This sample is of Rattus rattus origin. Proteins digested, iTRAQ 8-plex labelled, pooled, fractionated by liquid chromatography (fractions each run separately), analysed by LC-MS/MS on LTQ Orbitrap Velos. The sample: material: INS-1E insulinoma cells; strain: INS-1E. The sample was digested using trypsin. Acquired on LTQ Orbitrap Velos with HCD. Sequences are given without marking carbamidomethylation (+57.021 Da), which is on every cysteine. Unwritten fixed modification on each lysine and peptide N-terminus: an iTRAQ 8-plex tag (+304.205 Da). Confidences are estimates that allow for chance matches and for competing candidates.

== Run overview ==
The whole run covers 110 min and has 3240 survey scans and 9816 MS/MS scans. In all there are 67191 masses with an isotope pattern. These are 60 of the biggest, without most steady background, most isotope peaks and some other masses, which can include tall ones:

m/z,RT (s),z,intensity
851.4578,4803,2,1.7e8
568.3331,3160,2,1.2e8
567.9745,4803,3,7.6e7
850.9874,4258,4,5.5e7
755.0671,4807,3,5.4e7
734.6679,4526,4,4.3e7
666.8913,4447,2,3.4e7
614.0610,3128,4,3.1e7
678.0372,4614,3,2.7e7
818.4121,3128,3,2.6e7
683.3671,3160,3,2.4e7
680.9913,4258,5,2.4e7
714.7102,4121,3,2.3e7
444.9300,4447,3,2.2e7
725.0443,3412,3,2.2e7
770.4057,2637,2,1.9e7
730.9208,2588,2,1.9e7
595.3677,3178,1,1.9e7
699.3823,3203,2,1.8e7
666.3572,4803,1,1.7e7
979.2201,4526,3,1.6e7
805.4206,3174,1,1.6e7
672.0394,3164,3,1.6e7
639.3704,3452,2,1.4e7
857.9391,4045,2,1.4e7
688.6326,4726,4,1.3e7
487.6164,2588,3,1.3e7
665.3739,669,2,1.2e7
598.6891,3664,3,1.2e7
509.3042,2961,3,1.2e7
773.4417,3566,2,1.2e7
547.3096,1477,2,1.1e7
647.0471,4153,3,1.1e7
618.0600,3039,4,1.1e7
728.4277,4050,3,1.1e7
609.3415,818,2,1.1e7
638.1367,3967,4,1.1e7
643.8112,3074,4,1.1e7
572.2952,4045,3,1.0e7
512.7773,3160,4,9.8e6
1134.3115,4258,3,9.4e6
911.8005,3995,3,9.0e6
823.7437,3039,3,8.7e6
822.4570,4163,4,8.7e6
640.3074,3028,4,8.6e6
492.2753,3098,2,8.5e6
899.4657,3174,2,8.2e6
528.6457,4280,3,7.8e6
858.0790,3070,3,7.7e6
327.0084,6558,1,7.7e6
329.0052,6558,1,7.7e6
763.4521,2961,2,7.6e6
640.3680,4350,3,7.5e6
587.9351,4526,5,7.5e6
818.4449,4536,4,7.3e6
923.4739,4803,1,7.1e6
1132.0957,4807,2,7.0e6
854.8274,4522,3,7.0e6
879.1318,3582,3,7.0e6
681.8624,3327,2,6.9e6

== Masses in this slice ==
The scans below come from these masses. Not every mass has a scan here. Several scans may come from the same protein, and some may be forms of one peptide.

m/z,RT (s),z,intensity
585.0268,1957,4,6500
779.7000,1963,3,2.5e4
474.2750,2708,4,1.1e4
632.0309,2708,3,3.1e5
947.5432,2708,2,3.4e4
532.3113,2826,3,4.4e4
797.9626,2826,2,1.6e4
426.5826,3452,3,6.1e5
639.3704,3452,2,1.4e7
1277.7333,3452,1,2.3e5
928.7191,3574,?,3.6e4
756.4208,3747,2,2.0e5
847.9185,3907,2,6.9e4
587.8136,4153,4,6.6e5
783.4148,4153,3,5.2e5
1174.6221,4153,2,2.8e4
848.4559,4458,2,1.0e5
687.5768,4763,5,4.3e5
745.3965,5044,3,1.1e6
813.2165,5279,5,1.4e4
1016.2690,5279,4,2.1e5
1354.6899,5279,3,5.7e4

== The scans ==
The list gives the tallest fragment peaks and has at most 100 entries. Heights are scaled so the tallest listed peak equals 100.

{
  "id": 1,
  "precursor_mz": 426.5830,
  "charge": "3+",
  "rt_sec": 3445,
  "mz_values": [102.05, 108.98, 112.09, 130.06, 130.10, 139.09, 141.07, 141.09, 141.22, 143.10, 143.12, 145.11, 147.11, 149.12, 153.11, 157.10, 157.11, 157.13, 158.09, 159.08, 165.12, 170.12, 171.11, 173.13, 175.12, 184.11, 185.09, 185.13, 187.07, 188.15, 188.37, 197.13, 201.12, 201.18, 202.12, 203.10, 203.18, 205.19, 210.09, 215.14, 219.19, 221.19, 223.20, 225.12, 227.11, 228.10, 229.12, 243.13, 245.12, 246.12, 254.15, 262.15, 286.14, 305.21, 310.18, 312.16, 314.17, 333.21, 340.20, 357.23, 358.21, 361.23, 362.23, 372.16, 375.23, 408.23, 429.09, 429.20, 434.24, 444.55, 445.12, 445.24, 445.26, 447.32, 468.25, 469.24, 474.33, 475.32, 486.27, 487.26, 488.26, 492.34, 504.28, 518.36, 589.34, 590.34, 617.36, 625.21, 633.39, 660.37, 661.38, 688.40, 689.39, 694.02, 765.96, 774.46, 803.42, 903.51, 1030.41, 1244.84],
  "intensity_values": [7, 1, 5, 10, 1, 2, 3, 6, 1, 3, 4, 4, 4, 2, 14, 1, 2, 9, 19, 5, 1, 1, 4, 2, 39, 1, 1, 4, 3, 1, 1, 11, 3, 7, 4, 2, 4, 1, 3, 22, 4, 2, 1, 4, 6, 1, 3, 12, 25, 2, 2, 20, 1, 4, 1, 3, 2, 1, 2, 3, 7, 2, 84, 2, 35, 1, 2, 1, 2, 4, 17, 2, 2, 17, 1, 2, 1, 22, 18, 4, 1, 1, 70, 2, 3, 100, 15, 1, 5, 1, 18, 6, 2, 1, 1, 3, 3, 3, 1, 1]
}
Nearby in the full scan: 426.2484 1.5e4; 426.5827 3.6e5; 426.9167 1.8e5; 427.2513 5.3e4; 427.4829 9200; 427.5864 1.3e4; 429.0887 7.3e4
Best hit: GLDAIELSR
Chance of being right: 99%
Ion assignments: b(3) 590.34 | b(1) 362.23 | y(4) 504.28 | y(1) 175.12 | y(3) 375.23 | y(2)-NH3 245.12 | int IE-CO 215.14 | b(2) 475.32 | y(2) 262.15 | y(1)-NH3 158.09 | b(4) 661.38 | y(4)-H2O 486.27 | a(2) 447.32 | y(5) 617.36 | int IE 243.13 | int AI-CO 157.13 | Imm-E 102.05 | y(3)-NH3 358.21 | y(6) 688.40 | int DA-CO 159.08 | a(4) 633.39 | Imm-R-NH3 112.09 | int AI 185.13 | intact tag 305.21 | y(4)-H2O isotope 487.26 | int IE-H2O 225.12 | int LS 201.12 | int LD 229.12 | y(3)-H2O 357.23 | b(5) 774.46 | int DA 187.07 | b(6) 903.51 | y(7) 803.42 | int LS-CO 173.13 | y(1)-H2O 157.11 | int AIE 314.17 | y(6) isotope 689.39 | y(4)-H2O 2nd isotope 488.26 | int DAIE 429.20

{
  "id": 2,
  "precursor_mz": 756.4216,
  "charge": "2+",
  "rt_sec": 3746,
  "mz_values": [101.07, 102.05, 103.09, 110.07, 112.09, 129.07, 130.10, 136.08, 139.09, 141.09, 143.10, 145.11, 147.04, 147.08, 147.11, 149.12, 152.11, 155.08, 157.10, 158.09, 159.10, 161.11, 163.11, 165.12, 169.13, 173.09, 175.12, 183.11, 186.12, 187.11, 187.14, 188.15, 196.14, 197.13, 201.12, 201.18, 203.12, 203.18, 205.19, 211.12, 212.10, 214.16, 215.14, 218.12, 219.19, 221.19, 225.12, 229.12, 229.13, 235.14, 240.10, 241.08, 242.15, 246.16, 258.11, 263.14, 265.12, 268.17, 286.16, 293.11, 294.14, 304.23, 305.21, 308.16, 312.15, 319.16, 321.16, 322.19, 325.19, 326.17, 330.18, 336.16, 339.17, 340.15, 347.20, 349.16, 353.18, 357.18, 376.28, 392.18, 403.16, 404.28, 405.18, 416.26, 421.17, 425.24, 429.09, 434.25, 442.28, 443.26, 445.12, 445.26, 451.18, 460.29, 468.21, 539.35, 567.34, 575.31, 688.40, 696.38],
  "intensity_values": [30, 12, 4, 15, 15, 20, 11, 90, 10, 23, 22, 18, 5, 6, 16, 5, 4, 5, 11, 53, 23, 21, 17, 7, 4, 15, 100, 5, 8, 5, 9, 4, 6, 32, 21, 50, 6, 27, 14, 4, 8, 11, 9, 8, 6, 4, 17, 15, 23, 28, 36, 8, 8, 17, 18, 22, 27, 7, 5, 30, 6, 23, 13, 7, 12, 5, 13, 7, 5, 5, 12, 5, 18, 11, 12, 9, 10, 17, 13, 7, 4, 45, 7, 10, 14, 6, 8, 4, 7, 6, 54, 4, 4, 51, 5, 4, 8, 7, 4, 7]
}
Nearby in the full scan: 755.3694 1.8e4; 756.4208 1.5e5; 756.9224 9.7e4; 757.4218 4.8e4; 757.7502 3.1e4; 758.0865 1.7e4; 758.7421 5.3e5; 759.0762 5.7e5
Best hit: VYEQLDLTAR
Chance of being right: 99%
Ion assignments: y(1) 175.12 | Imm-Y 136.08 | y(1)-NH3 158.09 | y(4) 460.29 | b(1) 404.28 | Imm-Q 101.07 | y(2)-NH3 229.13 | y(2) 246.16 | int QLD 357.18 | Imm-R-NH3 112.09 | int YEQ 421.17 | intact tag 305.21 | a(1) 376.28 | y(3) 347.20 | Imm-E 102.05 | y(3)-NH3 330.18 | b(2) 567.34 | y(4)-H2O 442.28 | b(3) 696.38 | y(5) 575.31 | y(4)-NH3 443.26 | int YEQ-H2O 403.16 | a(2) 539.35 | y(6) 688.40

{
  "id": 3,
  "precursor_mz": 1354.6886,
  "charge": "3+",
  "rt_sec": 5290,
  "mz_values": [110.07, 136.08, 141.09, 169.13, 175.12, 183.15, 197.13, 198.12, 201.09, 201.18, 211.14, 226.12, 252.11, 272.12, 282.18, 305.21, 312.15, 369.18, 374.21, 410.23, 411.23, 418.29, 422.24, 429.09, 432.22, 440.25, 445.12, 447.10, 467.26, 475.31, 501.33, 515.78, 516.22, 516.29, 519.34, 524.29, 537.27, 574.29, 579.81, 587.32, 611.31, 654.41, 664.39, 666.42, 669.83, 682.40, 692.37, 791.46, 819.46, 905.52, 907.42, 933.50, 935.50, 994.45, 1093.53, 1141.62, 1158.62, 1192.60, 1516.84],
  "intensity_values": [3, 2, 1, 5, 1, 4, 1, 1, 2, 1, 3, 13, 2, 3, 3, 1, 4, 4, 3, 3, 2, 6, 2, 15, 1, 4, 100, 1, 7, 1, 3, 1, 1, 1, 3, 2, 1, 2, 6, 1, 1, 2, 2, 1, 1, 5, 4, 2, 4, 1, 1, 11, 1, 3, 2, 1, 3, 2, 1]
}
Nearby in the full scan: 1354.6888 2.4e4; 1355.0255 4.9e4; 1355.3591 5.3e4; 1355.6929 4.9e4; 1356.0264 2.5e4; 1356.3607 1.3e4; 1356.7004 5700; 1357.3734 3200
Best hit: LTYHNPQPQPVDGVFVYPLAEAEVVSGFEAEAAGR
Chance of being right: 90%
Ion assignments: b(5) 933.50 | b(5)++ 467.26 | b(1) 418.29 | b(7)++ 579.81 | b(3) 682.40 | int PVDG 369.18 | int PVD 312.15 | b(4) 819.46 | b(9)++ 692.37 | b(2) 519.34 | b(7) 1158.62 | int VDG 272.12 | int PLA 282.18 | y(4) 374.21 | Imm-H 110.07 | b(2)-H2O 501.33 | y(10) 994.45 | b(4)++ 410.23 | y(6) 574.29 | y(11) 1093.53 | int PQPV 422.24 | int PLAE 411.23 | a(4) 791.46 | a(3) 654.41 | b(3)-H2O 664.39 | Imm-Y 136.08 | y(12) 1192.60 | intact tag 305.21 | b(6)++ isotope 516.29 | y(1) 175.12 | b(6)++ 515.78 | a(5) 905.52 | y(9) 907.42 | int PQPVD 537.27 | int TYHN 516.22 | int PLAEAE 611.31

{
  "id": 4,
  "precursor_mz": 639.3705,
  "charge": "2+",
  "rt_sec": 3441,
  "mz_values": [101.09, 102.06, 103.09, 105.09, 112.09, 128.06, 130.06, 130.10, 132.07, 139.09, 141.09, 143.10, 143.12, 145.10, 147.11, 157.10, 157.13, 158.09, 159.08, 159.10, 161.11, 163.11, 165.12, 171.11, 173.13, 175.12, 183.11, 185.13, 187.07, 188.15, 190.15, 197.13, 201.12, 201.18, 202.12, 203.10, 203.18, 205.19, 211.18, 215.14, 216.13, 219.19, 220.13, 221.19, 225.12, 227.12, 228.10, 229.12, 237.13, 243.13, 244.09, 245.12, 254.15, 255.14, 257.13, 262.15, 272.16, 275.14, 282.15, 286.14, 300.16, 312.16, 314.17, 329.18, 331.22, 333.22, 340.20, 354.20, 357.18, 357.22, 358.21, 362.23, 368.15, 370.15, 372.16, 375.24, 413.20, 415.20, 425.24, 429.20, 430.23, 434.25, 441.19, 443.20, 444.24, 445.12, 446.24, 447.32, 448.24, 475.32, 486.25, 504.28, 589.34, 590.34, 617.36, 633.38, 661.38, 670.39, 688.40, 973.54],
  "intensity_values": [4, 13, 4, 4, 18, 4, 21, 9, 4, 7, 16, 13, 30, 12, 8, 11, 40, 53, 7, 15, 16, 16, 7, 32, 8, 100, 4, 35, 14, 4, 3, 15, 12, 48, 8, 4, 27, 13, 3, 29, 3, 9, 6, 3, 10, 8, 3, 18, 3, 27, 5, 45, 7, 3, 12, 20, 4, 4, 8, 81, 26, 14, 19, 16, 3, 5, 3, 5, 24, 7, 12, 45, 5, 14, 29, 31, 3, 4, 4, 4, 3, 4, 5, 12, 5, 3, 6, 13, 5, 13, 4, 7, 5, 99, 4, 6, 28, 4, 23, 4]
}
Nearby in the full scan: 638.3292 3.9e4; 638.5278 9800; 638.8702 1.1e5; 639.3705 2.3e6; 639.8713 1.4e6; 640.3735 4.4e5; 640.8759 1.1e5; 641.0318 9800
Same neutral mass as scan 1, in a different charge state and at about the same time. Recurring here: scan 1's b(3), b(4), y(1), y(2), y(3), y(4), y(5) and y(6).
Best hit: GLDAIELSR
Chance of being right: 99%
Ion assignments: y(1) 175.12 | b(3) 590.34 | y(1)-NH3 158.09 | b(1) 362.23 | y(2)-NH3 245.12 | y(3) 375.24 | b(4) 661.38 | int LDA 300.16 | y(6) 688.40 | y(2) 262.15 | int AIE 314.17 | Imm-R-NH3 112.09 | a(2) 447.32 | Imm-E 102.06 | b(2) 475.32 | y(3)-NH3 358.21 | y(4) 504.28 | y(3)-H2O 357.22 | a(4) 633.38 | int DAIE 429.20 | y(6)-H2O 670.39 | y(5) 617.36

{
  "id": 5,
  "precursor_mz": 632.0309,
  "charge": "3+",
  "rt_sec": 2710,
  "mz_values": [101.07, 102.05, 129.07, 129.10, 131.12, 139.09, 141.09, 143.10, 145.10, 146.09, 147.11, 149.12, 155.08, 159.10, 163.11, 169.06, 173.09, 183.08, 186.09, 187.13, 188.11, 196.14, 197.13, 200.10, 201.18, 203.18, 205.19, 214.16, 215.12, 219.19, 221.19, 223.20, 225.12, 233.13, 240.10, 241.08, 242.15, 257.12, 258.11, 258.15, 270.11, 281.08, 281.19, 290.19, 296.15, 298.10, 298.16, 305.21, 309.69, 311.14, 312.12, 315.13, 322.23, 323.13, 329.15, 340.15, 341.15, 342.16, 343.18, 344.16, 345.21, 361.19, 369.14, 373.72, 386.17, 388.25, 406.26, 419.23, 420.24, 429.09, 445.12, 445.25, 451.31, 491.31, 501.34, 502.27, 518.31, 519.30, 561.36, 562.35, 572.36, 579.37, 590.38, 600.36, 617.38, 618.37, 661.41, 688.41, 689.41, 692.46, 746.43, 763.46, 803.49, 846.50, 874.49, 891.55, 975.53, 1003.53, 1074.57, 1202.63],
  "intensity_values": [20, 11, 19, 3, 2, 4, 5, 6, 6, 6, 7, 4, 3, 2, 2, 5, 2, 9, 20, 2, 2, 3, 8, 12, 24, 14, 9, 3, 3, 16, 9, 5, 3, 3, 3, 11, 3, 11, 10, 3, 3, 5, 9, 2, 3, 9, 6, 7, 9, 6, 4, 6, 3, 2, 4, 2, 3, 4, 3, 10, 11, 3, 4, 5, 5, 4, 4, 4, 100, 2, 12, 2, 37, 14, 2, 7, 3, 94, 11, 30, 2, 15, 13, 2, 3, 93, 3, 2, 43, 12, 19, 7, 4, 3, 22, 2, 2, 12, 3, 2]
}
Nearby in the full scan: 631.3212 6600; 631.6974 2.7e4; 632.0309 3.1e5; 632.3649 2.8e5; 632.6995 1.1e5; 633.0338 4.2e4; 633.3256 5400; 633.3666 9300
Best hit: DVVAGQEAQIQK
Chance of being right: 99%
Ion assignments: b(1) 420.24 | b(2) 519.30 | b(3) 618.37 | b(4) 689.41 | y(1) 451.31 | y(2)-NH3 562.35 | b(6) 874.49 | int GQ 186.09 | Imm-Q 101.07 | int AG 129.07 | b(5) 746.43 | y(2) 579.37 | a(2) 491.31 | a(3) 590.38 | int AQ 200.10 | b(7) 1003.53 | y(3) 692.46 | y(2)-H2O 561.36 | int AGQ 257.12 | Imm-E 102.05 | int QE 258.11 | intact tag 305.21 | int GQE 315.13 | int QEA-H2O 311.14 | int AGQE 386.17 | int QEA 329.15 | y(4)-NH3 803.49 | b(8) 1074.57 | int QI 242.15 | a(6) 846.50 | int QI-CO 214.16 | a(4) 661.41 | int QE-H2O 240.10 | b(3)-H2O 600.36 | a(7) 975.53 | y(5) 891.55 | b(9) 1202.63 | y(2)++ 290.19

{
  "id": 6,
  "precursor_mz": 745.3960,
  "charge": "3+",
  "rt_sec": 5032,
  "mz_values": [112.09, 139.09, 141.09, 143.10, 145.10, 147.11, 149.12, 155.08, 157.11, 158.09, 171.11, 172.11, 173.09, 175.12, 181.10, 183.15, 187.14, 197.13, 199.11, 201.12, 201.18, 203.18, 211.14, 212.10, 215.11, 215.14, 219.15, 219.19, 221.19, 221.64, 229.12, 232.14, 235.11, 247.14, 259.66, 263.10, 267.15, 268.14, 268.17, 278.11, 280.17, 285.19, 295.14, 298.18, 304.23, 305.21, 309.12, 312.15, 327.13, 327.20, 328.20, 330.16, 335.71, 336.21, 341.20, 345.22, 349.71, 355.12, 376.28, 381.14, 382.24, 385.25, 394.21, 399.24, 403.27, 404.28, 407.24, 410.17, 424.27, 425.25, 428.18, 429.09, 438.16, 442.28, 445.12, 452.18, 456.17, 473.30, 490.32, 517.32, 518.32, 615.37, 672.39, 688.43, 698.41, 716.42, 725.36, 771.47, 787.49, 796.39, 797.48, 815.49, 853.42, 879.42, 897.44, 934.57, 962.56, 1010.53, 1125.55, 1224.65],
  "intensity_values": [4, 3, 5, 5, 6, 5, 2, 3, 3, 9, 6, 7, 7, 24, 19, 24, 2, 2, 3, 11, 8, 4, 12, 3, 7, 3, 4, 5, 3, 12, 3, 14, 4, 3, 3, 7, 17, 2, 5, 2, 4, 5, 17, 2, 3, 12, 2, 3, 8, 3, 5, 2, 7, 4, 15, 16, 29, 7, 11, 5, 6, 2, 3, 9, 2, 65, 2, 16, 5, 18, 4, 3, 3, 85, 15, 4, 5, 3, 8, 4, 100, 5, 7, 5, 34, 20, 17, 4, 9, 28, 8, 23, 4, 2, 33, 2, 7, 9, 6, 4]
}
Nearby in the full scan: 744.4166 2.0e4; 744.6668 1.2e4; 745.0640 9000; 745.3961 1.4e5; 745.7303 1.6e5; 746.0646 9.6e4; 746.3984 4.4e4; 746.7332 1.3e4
Best hit: VNPTVFFDITAD(-h2o)GEPLGR
Chance of being right: 55%
Close rivals: VNPTVFFDITADGE(-h2o)PLGR (35%)
These differ only in where the modification sits.
Ion assignments (first sequence): b(2) 518.32 | y(4) 442.28 | b(1) 404.28 | b(4)-H2O 698.41 | y(9) 897.44 | y(8) 796.39 | y(1) 175.12 | int PL-CO 183.15 | b(5) 815.49 | b(4) 716.42 | int PT-H2O 181.10 | y(4)-NH3 425.25 | int FF 295.14 | int FF-CO 267.15 | y(7) 725.36 | y(3) 345.22 | int FFD 410.17 | y(2) 232.14 | y(4)++ 221.64 | intact tag 305.21 | int PL 211.14 | a(1) 376.28 | int TV 201.12 | a(5) 787.49 | y(1)-NH3 158.09 | y(10) 1010.53 | a(2) 490.32 | int TAD(-h2o)G 327.13 | b(5)-H2O 797.48 | int FD 263.10 | b(6) 962.56 | int TA 173.09 | int AD(-h2o)GE 355.12 | y(2)-NH3 215.11 | int TA-CO 145.10 | y(11) 1125.55 | int LG 171.11 | int D(-h2o)GEP 381.14 | y(3)-NH3 328.20 | y(4)-H2O 424.27 | b(3) 615.37 | a(4) 688.43 | int PLG 268.17 | int FD-CO 235.11 | b(8) 1224.65 | int PTV-H2O 280.17 | Imm-R-NH3 112.09 | int VF-CO 219.15 | int VF 247.14 | int DI 229.12 | int IT 215.14 | int NP 212.10 | int PT 199.11 | int DIT-H2O 312.15 | int VFF 394.21 | int TA-H2O 155.08 | y(1)-H2O 157.11 | int IT-H2O 197.13 | a(6) 934.57 | int PTV 298.18 | int IT-CO 187.14 | int DIT 330.16

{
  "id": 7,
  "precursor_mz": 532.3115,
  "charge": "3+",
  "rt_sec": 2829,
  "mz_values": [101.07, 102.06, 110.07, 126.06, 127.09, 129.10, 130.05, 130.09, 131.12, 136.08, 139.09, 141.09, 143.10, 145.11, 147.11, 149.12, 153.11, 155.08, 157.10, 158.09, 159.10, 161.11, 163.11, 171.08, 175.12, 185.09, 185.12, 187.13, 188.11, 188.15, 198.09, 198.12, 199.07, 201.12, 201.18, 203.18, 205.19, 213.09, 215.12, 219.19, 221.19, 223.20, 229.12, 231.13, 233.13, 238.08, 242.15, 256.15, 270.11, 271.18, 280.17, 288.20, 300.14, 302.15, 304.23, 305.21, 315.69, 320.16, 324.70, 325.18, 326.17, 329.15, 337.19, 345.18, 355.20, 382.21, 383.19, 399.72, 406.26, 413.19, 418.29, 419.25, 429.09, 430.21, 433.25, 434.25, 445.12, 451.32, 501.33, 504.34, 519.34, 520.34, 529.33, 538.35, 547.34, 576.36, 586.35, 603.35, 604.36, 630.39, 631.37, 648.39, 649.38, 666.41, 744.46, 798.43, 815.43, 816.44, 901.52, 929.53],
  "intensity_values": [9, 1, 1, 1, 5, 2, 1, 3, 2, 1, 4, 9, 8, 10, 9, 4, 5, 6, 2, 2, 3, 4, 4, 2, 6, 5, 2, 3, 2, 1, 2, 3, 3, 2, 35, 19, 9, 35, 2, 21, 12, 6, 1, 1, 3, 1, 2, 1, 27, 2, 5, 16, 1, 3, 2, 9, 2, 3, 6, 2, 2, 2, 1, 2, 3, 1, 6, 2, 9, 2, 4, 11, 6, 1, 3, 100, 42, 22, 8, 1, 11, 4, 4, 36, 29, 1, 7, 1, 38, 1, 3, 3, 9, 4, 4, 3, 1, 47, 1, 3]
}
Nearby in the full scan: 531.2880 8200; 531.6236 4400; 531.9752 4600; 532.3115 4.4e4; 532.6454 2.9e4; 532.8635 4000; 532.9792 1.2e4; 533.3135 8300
Best hit: ELGPDLQSK
Chance of being right: 99%
Ion assignments: b(1) 434.25 | b(5) 816.44 | b(3) 604.36 | y(2) 538.35 | int PD 213.09 | b(2) 547.34 | int GPD 270.11 | y(1) 451.32 | a(2) 519.34 | Imm-Q 101.07 | intact tag 305.21 | y(3)-NH3 649.38 | a(1) 406.26 | b(3)-H2O 586.35 | int GP 155.08 | y(3)-H2O++ 324.70 | int LGPD 383.19 | int GP-CO 127.09 | int PD-CO 185.09 | y(3) 666.41 | y(2)-H2O 520.34 | b(2)-H2O 529.33 | y(3)-H2O 648.39 | b(5)-H2O 798.43 | b(6) 929.53 | int PDL 326.17 | int DL-CO 201.12 | int LQ 242.15 | Imm-E 102.06 | int DL 229.12 | a(6) 901.52 | a(3) 576.36

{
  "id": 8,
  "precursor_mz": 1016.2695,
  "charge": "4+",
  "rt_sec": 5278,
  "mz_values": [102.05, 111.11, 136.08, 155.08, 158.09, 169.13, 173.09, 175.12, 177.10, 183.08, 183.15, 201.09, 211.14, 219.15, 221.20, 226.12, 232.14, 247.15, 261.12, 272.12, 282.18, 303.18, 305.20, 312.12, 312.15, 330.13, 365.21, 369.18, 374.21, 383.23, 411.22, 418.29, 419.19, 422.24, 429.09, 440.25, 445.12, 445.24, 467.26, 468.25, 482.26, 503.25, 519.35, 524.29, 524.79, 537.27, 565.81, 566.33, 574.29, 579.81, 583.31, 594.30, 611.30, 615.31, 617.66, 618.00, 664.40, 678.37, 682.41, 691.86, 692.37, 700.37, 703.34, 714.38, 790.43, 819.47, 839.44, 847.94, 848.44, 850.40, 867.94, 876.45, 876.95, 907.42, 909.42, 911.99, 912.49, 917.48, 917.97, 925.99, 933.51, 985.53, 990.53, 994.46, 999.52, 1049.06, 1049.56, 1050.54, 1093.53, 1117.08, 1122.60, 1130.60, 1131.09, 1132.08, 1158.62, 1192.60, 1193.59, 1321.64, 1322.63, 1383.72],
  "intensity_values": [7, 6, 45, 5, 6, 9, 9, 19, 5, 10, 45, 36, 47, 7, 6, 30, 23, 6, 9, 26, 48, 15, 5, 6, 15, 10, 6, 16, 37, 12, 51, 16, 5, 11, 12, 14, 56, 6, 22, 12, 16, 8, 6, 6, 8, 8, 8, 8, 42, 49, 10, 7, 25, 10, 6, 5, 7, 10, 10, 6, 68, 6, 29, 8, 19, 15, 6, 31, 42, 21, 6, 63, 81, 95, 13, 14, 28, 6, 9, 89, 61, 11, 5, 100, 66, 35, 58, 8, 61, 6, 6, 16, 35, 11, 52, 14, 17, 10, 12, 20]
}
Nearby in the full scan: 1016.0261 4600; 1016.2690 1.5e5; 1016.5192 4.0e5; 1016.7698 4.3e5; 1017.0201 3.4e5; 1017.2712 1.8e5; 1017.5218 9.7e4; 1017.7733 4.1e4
The same neutral mass as scan 3, at another charge and at about the same time. The peaks in common include that scan's b(9)++, y(1), y(4), y(6), y(9), y(10), y(11) and y(12).
Best hit: LTYHNPQPQPVDGVFVYPLAEAEVVSGFEAEAAGR
Chance of being right: 99%
Ion assignments: y(10) 994.46 | y(9) 907.42 | b(14)++ 925.99 | b(13)++ isotope 876.95 | b(9)++ 692.37 | b(15)++ 999.52 | b(13)++ 876.45 | b(5) 933.51 | y(11) 1093.53 | b(16)++ isotope 1049.56 | b(7) 1158.62 | int PLAE 411.22 | b(7)++ 579.81 | int PLA 282.18 | int PL 211.14 | int PL-CO 183.15 | Imm-Y 136.08 | b(12)++ isotope 848.44 | y(6) 574.29 | y(4) 374.21 | int AE 201.09 | b(16)++ 1049.06 | b(17)++ isotope 1131.09 | b(12)++ 847.94 | int PQ 226.12 | y(7) 703.34 | int VDG 272.12 | int PLAEAE 611.30 | y(2) 232.14 | b(5)++ 467.26 | y(8) 850.40 | b(9) 1383.72 | b(11)++ 790.43 | y(1) 175.12 | y(12) isotope 1193.59 | b(1) 418.29 | b(17)++ 1130.60 | int PVDG 369.18 | int PLAEA 482.26 | y(3) 303.18 | int PVD 312.15 | b(4) 819.47 | y(12) 1192.60 | y(13) isotope 1322.63 | int PVDGV 468.25 | int PQPV 422.24 | int EAE 330.13 | y(13) 1321.64 | int AE-H2O 183.08 | int PVDGVF 615.31 | b(3) 682.41 | b(14)-NH3++ isotope 917.97 | int AE-CO 173.09 | int YP 261.12 | int PQPVD 537.27 | y(5) 503.25 | b(3)-H2O 664.40 | Imm-E 102.05 | int VF-CO 219.15 | b(14)-NH3++ 917.48 | b(2) 519.35 | y(1)-NH3 158.09 | int VF 247.15 | b(13)-NH3++ 867.94 | int YPLA 445.24 | int EAE-H2O 312.12 | b(12)-NH3++ 839.44 | int DGVF 419.19

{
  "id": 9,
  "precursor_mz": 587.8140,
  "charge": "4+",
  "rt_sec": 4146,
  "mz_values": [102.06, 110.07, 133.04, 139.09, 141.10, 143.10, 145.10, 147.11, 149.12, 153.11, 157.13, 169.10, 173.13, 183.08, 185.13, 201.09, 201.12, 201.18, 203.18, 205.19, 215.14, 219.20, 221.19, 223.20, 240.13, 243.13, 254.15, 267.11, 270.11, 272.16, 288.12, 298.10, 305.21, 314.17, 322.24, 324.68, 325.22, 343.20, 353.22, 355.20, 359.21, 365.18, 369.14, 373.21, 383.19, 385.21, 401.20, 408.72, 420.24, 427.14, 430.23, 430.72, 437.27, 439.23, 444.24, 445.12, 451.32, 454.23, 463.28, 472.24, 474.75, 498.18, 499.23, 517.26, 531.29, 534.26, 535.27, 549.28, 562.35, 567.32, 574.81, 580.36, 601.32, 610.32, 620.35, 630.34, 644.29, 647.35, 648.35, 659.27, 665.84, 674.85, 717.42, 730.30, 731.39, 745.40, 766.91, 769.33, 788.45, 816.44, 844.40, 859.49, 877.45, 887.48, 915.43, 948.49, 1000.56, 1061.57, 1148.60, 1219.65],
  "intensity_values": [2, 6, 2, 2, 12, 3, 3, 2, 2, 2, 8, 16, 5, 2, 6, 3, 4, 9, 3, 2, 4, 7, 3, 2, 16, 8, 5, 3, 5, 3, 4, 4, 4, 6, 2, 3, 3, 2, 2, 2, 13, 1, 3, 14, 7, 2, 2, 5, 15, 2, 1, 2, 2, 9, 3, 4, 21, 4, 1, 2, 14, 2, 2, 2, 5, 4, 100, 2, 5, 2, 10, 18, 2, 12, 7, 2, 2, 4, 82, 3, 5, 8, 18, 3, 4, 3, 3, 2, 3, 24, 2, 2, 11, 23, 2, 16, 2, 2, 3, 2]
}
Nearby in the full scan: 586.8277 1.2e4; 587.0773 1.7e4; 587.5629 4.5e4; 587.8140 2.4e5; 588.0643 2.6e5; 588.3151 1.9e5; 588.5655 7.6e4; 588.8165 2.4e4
Best hit: DDLPAALEASIACHEK
Chance of being right: 99%
Ion assignments: b(2) 535.27 | b(3) 648.35 | b(5) 816.44 | b(6) 887.48 | y(1) 451.32 | y(2) 580.36 | y(3) 717.42 | int PAA 240.13 | y(5) 948.49 | int PA 169.10 | b(1) 420.24 | y(5)++ 474.75 | y(3)++ 359.21 | int PA-CO 141.10 | y(8)++ 610.32 | y(4) 877.45 | y(7)++ 574.81 | y(4)++ 439.23 | int LE 243.13 | y(9)++ 674.85 | int AL-CO 157.13 | a(3) 620.35 | int AL 185.13 | Imm-H 110.07 | int ALE 314.17 | y(6)++ 531.29 | int ASI-H2O 254.15 | int EAS-H2O 270.11 | y(2)-H2O 562.35 | int SI-CO 173.13 | y(9)-H2O++ 665.84 | int SI 201.12 | int EAS 288.12 | y(10)++ 731.39 | int LE-CO 215.14 | int CH 298.10 | intact tag 305.21 | a(5) 788.45 | int ASI 272.16 | b(4) 745.40 | int HE 267.11 | y(7) 1148.60 | int ACH 369.14 | y(11)++ 766.91 | int EA 201.09 | b(2)-H2O 517.26 | int ASIA 343.20 | b(7) 1000.56 | a(6) 859.49 | int ACHE 498.18 | y(8) 1219.65 | Imm-E 102.06 | int LEAS 401.20 | int AALE 385.21 | int CHE 427.14 | y(6) 1061.57 | y(4)-NH3++ 430.72 | int EA-H2O 183.08 | b(3)-H2O 630.34 | int LPAA 353.22 | y(8)-H2O++ 601.32 | Imm-C(cam) 133.04 | y(4)-H2O++ 430.23

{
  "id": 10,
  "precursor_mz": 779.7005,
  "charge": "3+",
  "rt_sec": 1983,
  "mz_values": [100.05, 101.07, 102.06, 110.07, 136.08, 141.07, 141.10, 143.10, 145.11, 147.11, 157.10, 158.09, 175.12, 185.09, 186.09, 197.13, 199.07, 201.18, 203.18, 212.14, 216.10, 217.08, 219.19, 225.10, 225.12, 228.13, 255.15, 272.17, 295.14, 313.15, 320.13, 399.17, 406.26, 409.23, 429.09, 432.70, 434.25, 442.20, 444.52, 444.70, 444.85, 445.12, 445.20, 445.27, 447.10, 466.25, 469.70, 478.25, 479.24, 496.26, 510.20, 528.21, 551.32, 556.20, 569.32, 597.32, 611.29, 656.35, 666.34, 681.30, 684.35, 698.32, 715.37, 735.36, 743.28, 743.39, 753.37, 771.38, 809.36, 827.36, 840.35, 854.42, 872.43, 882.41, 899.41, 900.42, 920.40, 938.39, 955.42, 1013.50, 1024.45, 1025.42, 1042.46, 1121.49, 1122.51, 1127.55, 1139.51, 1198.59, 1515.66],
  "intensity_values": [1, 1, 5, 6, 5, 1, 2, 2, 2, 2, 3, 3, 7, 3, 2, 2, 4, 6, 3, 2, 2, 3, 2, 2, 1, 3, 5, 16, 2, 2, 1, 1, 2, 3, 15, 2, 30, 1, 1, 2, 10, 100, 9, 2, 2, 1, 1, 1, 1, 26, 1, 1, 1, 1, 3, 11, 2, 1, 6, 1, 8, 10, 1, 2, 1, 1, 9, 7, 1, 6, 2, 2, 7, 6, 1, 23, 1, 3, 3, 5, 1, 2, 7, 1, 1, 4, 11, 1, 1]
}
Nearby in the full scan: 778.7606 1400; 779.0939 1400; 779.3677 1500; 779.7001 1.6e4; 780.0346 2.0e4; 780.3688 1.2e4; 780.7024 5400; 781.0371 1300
Best hit: EYSSELNAPSQESDSHPR
Chance of being right: 99%
Ion assignments: b(1) 434.25 | y(4) 496.26 | b(5) 900.42 | y(2) 272.17 | b(2) 597.32 | y(10) 1139.51 | y(6) 698.32 | b(4)-H2O 753.37 | b(3) 684.35 | y(1) 175.12 | y(9) 1042.46 | b(4) 771.38 | a(5) 872.43 | b(3)-H2O 666.34 | y(7) 827.36 | b(5)-H2O 882.41 | Imm-H 110.07 | y(2)-NH3 255.15 | b(6) 1013.50 | Imm-Y 136.08 | Imm-E 102.06 | b(7) 1127.55 | int SE-H2O 199.07 | int PS-CO 157.10 | int LN 228.13 | y(3) 409.23 | a(2) 569.32 | y(8) 955.42 | y(8)-NH3 938.39 | y(1)-NH3 158.09 | int PS 185.09 | int SE 217.08 | y(5) 611.29 | int SH 225.10 | int PSQ 313.15 | int PSQ-H2O 295.14 | a(1) 406.26 | int NA 186.09 | int SQ 216.10 | y(9)-NH3 1025.42 | y(10)-H2O isotope 1122.51 | Imm-Q 101.07 | a(4) 743.39 | y(9)-H2O 1024.45 | y(10)-H2O 1121.49 | y(8)-NH3++ 469.70 | y(4)-H2O 478.25 | y(4)-NH3 479.24 | y(7)-H2O 809.36 | a(3) 656.35 | b(8) 1198.59 | y(6)-NH3 681.30

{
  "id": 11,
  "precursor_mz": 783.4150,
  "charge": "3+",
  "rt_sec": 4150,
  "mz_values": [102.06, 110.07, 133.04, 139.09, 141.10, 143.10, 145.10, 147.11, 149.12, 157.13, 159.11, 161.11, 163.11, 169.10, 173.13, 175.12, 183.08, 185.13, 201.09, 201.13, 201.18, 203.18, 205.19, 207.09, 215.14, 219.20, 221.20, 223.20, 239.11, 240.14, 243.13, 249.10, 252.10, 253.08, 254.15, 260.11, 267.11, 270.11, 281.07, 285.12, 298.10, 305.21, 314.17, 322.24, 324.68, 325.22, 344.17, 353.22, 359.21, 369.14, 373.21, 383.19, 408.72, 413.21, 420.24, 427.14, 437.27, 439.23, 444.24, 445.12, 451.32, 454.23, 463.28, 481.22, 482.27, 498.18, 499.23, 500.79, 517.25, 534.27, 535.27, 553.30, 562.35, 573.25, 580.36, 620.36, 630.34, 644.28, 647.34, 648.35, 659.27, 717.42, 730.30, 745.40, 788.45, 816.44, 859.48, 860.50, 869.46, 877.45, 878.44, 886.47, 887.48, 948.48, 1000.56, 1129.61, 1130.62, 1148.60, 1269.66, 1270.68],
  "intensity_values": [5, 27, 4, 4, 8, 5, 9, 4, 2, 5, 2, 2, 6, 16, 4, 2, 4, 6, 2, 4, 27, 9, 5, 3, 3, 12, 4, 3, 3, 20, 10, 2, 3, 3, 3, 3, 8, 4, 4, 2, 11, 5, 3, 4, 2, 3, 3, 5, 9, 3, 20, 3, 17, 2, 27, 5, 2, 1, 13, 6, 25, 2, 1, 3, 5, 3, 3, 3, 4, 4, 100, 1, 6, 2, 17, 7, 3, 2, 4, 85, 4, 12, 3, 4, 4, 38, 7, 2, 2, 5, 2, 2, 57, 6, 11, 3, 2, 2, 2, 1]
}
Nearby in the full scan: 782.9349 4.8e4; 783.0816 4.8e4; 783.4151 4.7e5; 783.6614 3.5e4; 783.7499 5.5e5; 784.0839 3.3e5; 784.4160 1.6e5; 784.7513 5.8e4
The same neutral mass as scan 9, at another charge and at about the same time. Shared peaks include scan 9's y(1), y(2), y(3), y(3)++, y(4), y(4)++, y(5) and y(7).
Best hit: DDLPAALEASIACHEK
Chance of being right: 99%
Ion assignments: b(2) 535.27 | b(3) 648.35 | b(6) 887.48 | b(5) 816.44 | Imm-H 110.07 | b(1) 420.24 | y(1) 451.32 | int PAA 240.14 | y(2) 580.36 | int PA 169.10 | y(3) 717.42 | int CH 298.10 | b(7) 1000.56 | int LE 243.13 | y(3)++ 359.21 | int PA-CO 141.10 | int HE 267.11 | a(3) 620.36 | a(6) 859.48 | y(5) 948.48 | int AL 185.13 | y(2)-H2O 562.35 | int CHE 427.14 | intact tag 305.21 | int PAALE 482.27 | int AL-CO 157.13 | int LPAA 353.22 | y(4) 877.45 | Imm-E 102.06 | a(5) 788.45 | b(4) 745.40 | Imm-C(cam) 133.04 | b(2)-H2O 517.25 | int SI 201.13 | int SI-CO 173.13 | int EA-H2O 183.08 | int ALE 314.17 | int ACH 369.14 | int HE-CO 239.11 | b(3)-H2O 630.34 | b(8) 1129.61 | int LE-CO 215.14 | int ACHE 498.18 | int HE-H2O 249.10 | b(10)-H2O 1269.66 | y(4) isotope 878.44 | y(7) 1148.60 | b(8) isotope 1130.62 | b(6)-H2O 869.46 | int EA 201.09 | b(10)-H2O isotope 1270.68 | int PAALEA 553.30 | y(4)++ 439.23

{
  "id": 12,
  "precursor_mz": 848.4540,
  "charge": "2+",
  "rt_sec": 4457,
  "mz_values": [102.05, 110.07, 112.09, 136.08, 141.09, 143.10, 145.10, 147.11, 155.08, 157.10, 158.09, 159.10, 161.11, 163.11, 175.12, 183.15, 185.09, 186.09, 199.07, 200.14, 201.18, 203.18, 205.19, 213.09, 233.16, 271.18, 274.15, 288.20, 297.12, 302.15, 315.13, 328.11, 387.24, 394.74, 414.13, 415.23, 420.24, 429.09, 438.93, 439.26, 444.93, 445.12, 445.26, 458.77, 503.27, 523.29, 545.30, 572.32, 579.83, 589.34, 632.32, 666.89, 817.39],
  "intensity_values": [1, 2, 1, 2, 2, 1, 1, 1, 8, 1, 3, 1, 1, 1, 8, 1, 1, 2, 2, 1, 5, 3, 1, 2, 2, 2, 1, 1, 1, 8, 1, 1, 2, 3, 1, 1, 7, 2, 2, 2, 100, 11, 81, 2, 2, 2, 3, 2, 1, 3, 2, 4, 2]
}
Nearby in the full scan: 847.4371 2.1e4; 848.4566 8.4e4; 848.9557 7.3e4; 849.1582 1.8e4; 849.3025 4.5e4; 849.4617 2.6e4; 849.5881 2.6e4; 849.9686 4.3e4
Best hit: DM(ox)EANLLPGFLR
Chance of being right: 90%
Ion assignments: y(1) 175.12 | b(1) 420.24 | y(5) 589.34 | y(1)-NH3 158.09 | y(5)-NH3 572.32 | b(5)-CH4SO 817.39 | y(2)-NH3 271.18 | b(2)-CH4SO 503.27 | b(3)-CH4SO 632.32 | Imm-E 102.05 | y(2) 288.20 | Imm-R-NH3 112.09

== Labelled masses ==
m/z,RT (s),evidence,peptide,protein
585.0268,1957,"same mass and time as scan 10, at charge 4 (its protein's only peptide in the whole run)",EYSSELNAPSQESDSHPR,Rbm25 (rests on one peptide)
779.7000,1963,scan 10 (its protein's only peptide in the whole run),EYSSELNAPSQESDSHPR,Rbm25 (rests on one peptide)
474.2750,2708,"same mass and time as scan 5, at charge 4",DVVAGQEAQIQK,Golga1
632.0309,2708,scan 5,DVVAGQEAQIQK,Golga1
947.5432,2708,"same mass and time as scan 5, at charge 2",DVVAGQEAQIQK,Golga1
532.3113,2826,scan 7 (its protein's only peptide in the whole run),ELGPDLQSK,Mtcl1 (rests on one peptide)
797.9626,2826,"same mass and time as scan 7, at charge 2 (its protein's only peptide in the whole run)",ELGPDLQSK,Mtcl1 (rests on one peptide)
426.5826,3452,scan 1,GLDAIELSR,Lrpprc
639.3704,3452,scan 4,GLDAIELSR,Lrpprc
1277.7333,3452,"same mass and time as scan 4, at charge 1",GLDAIELSR,Lrpprc
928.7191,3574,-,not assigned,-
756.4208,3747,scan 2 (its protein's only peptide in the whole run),VYEQLDLTAR,Cdr2l (rests on one peptide)
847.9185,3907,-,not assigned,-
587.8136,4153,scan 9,DDLPAALEASIACHEK,Lrpprc
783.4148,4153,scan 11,DDLPAALEASIACHEK,Lrpprc
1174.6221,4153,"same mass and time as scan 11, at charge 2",DDLPAALEASIACHEK,Lrpprc
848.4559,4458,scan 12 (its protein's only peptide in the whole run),DM(ox)EANLLPGFLR,Orc5 (rests on one peptide)
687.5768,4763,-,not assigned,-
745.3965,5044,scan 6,VNPTVFFDITAD(-h2o)GEPLGR (site uncertain),Ppia
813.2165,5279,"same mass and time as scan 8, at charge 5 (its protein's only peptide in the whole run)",LTYHNPQPQPVDGVFVYPLAEAEVVSGFEAEAAGR,Vwa5b2 (rests on one peptide)
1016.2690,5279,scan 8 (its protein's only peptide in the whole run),LTYHNPQPQPVDGVFVYPLAEAEVVSGFEAEAAGR,Vwa5b2 (rests on one peptide)
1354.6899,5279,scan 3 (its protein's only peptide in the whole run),LTYHNPQPQPVDGVFVYPLAEAEVVSGFEAEAAGR,Vwa5b2 (rests on one peptide)

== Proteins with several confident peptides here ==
- Scans 1, 4, 9 and 11: 2 peptides of Leucine-rich PPR motif-containing protein, mitochondrial (Lrpprc, Q5SGE0, Rattus norvegicus). These scans cover residues 835-850 and 1166-1174 of its 1392 residues.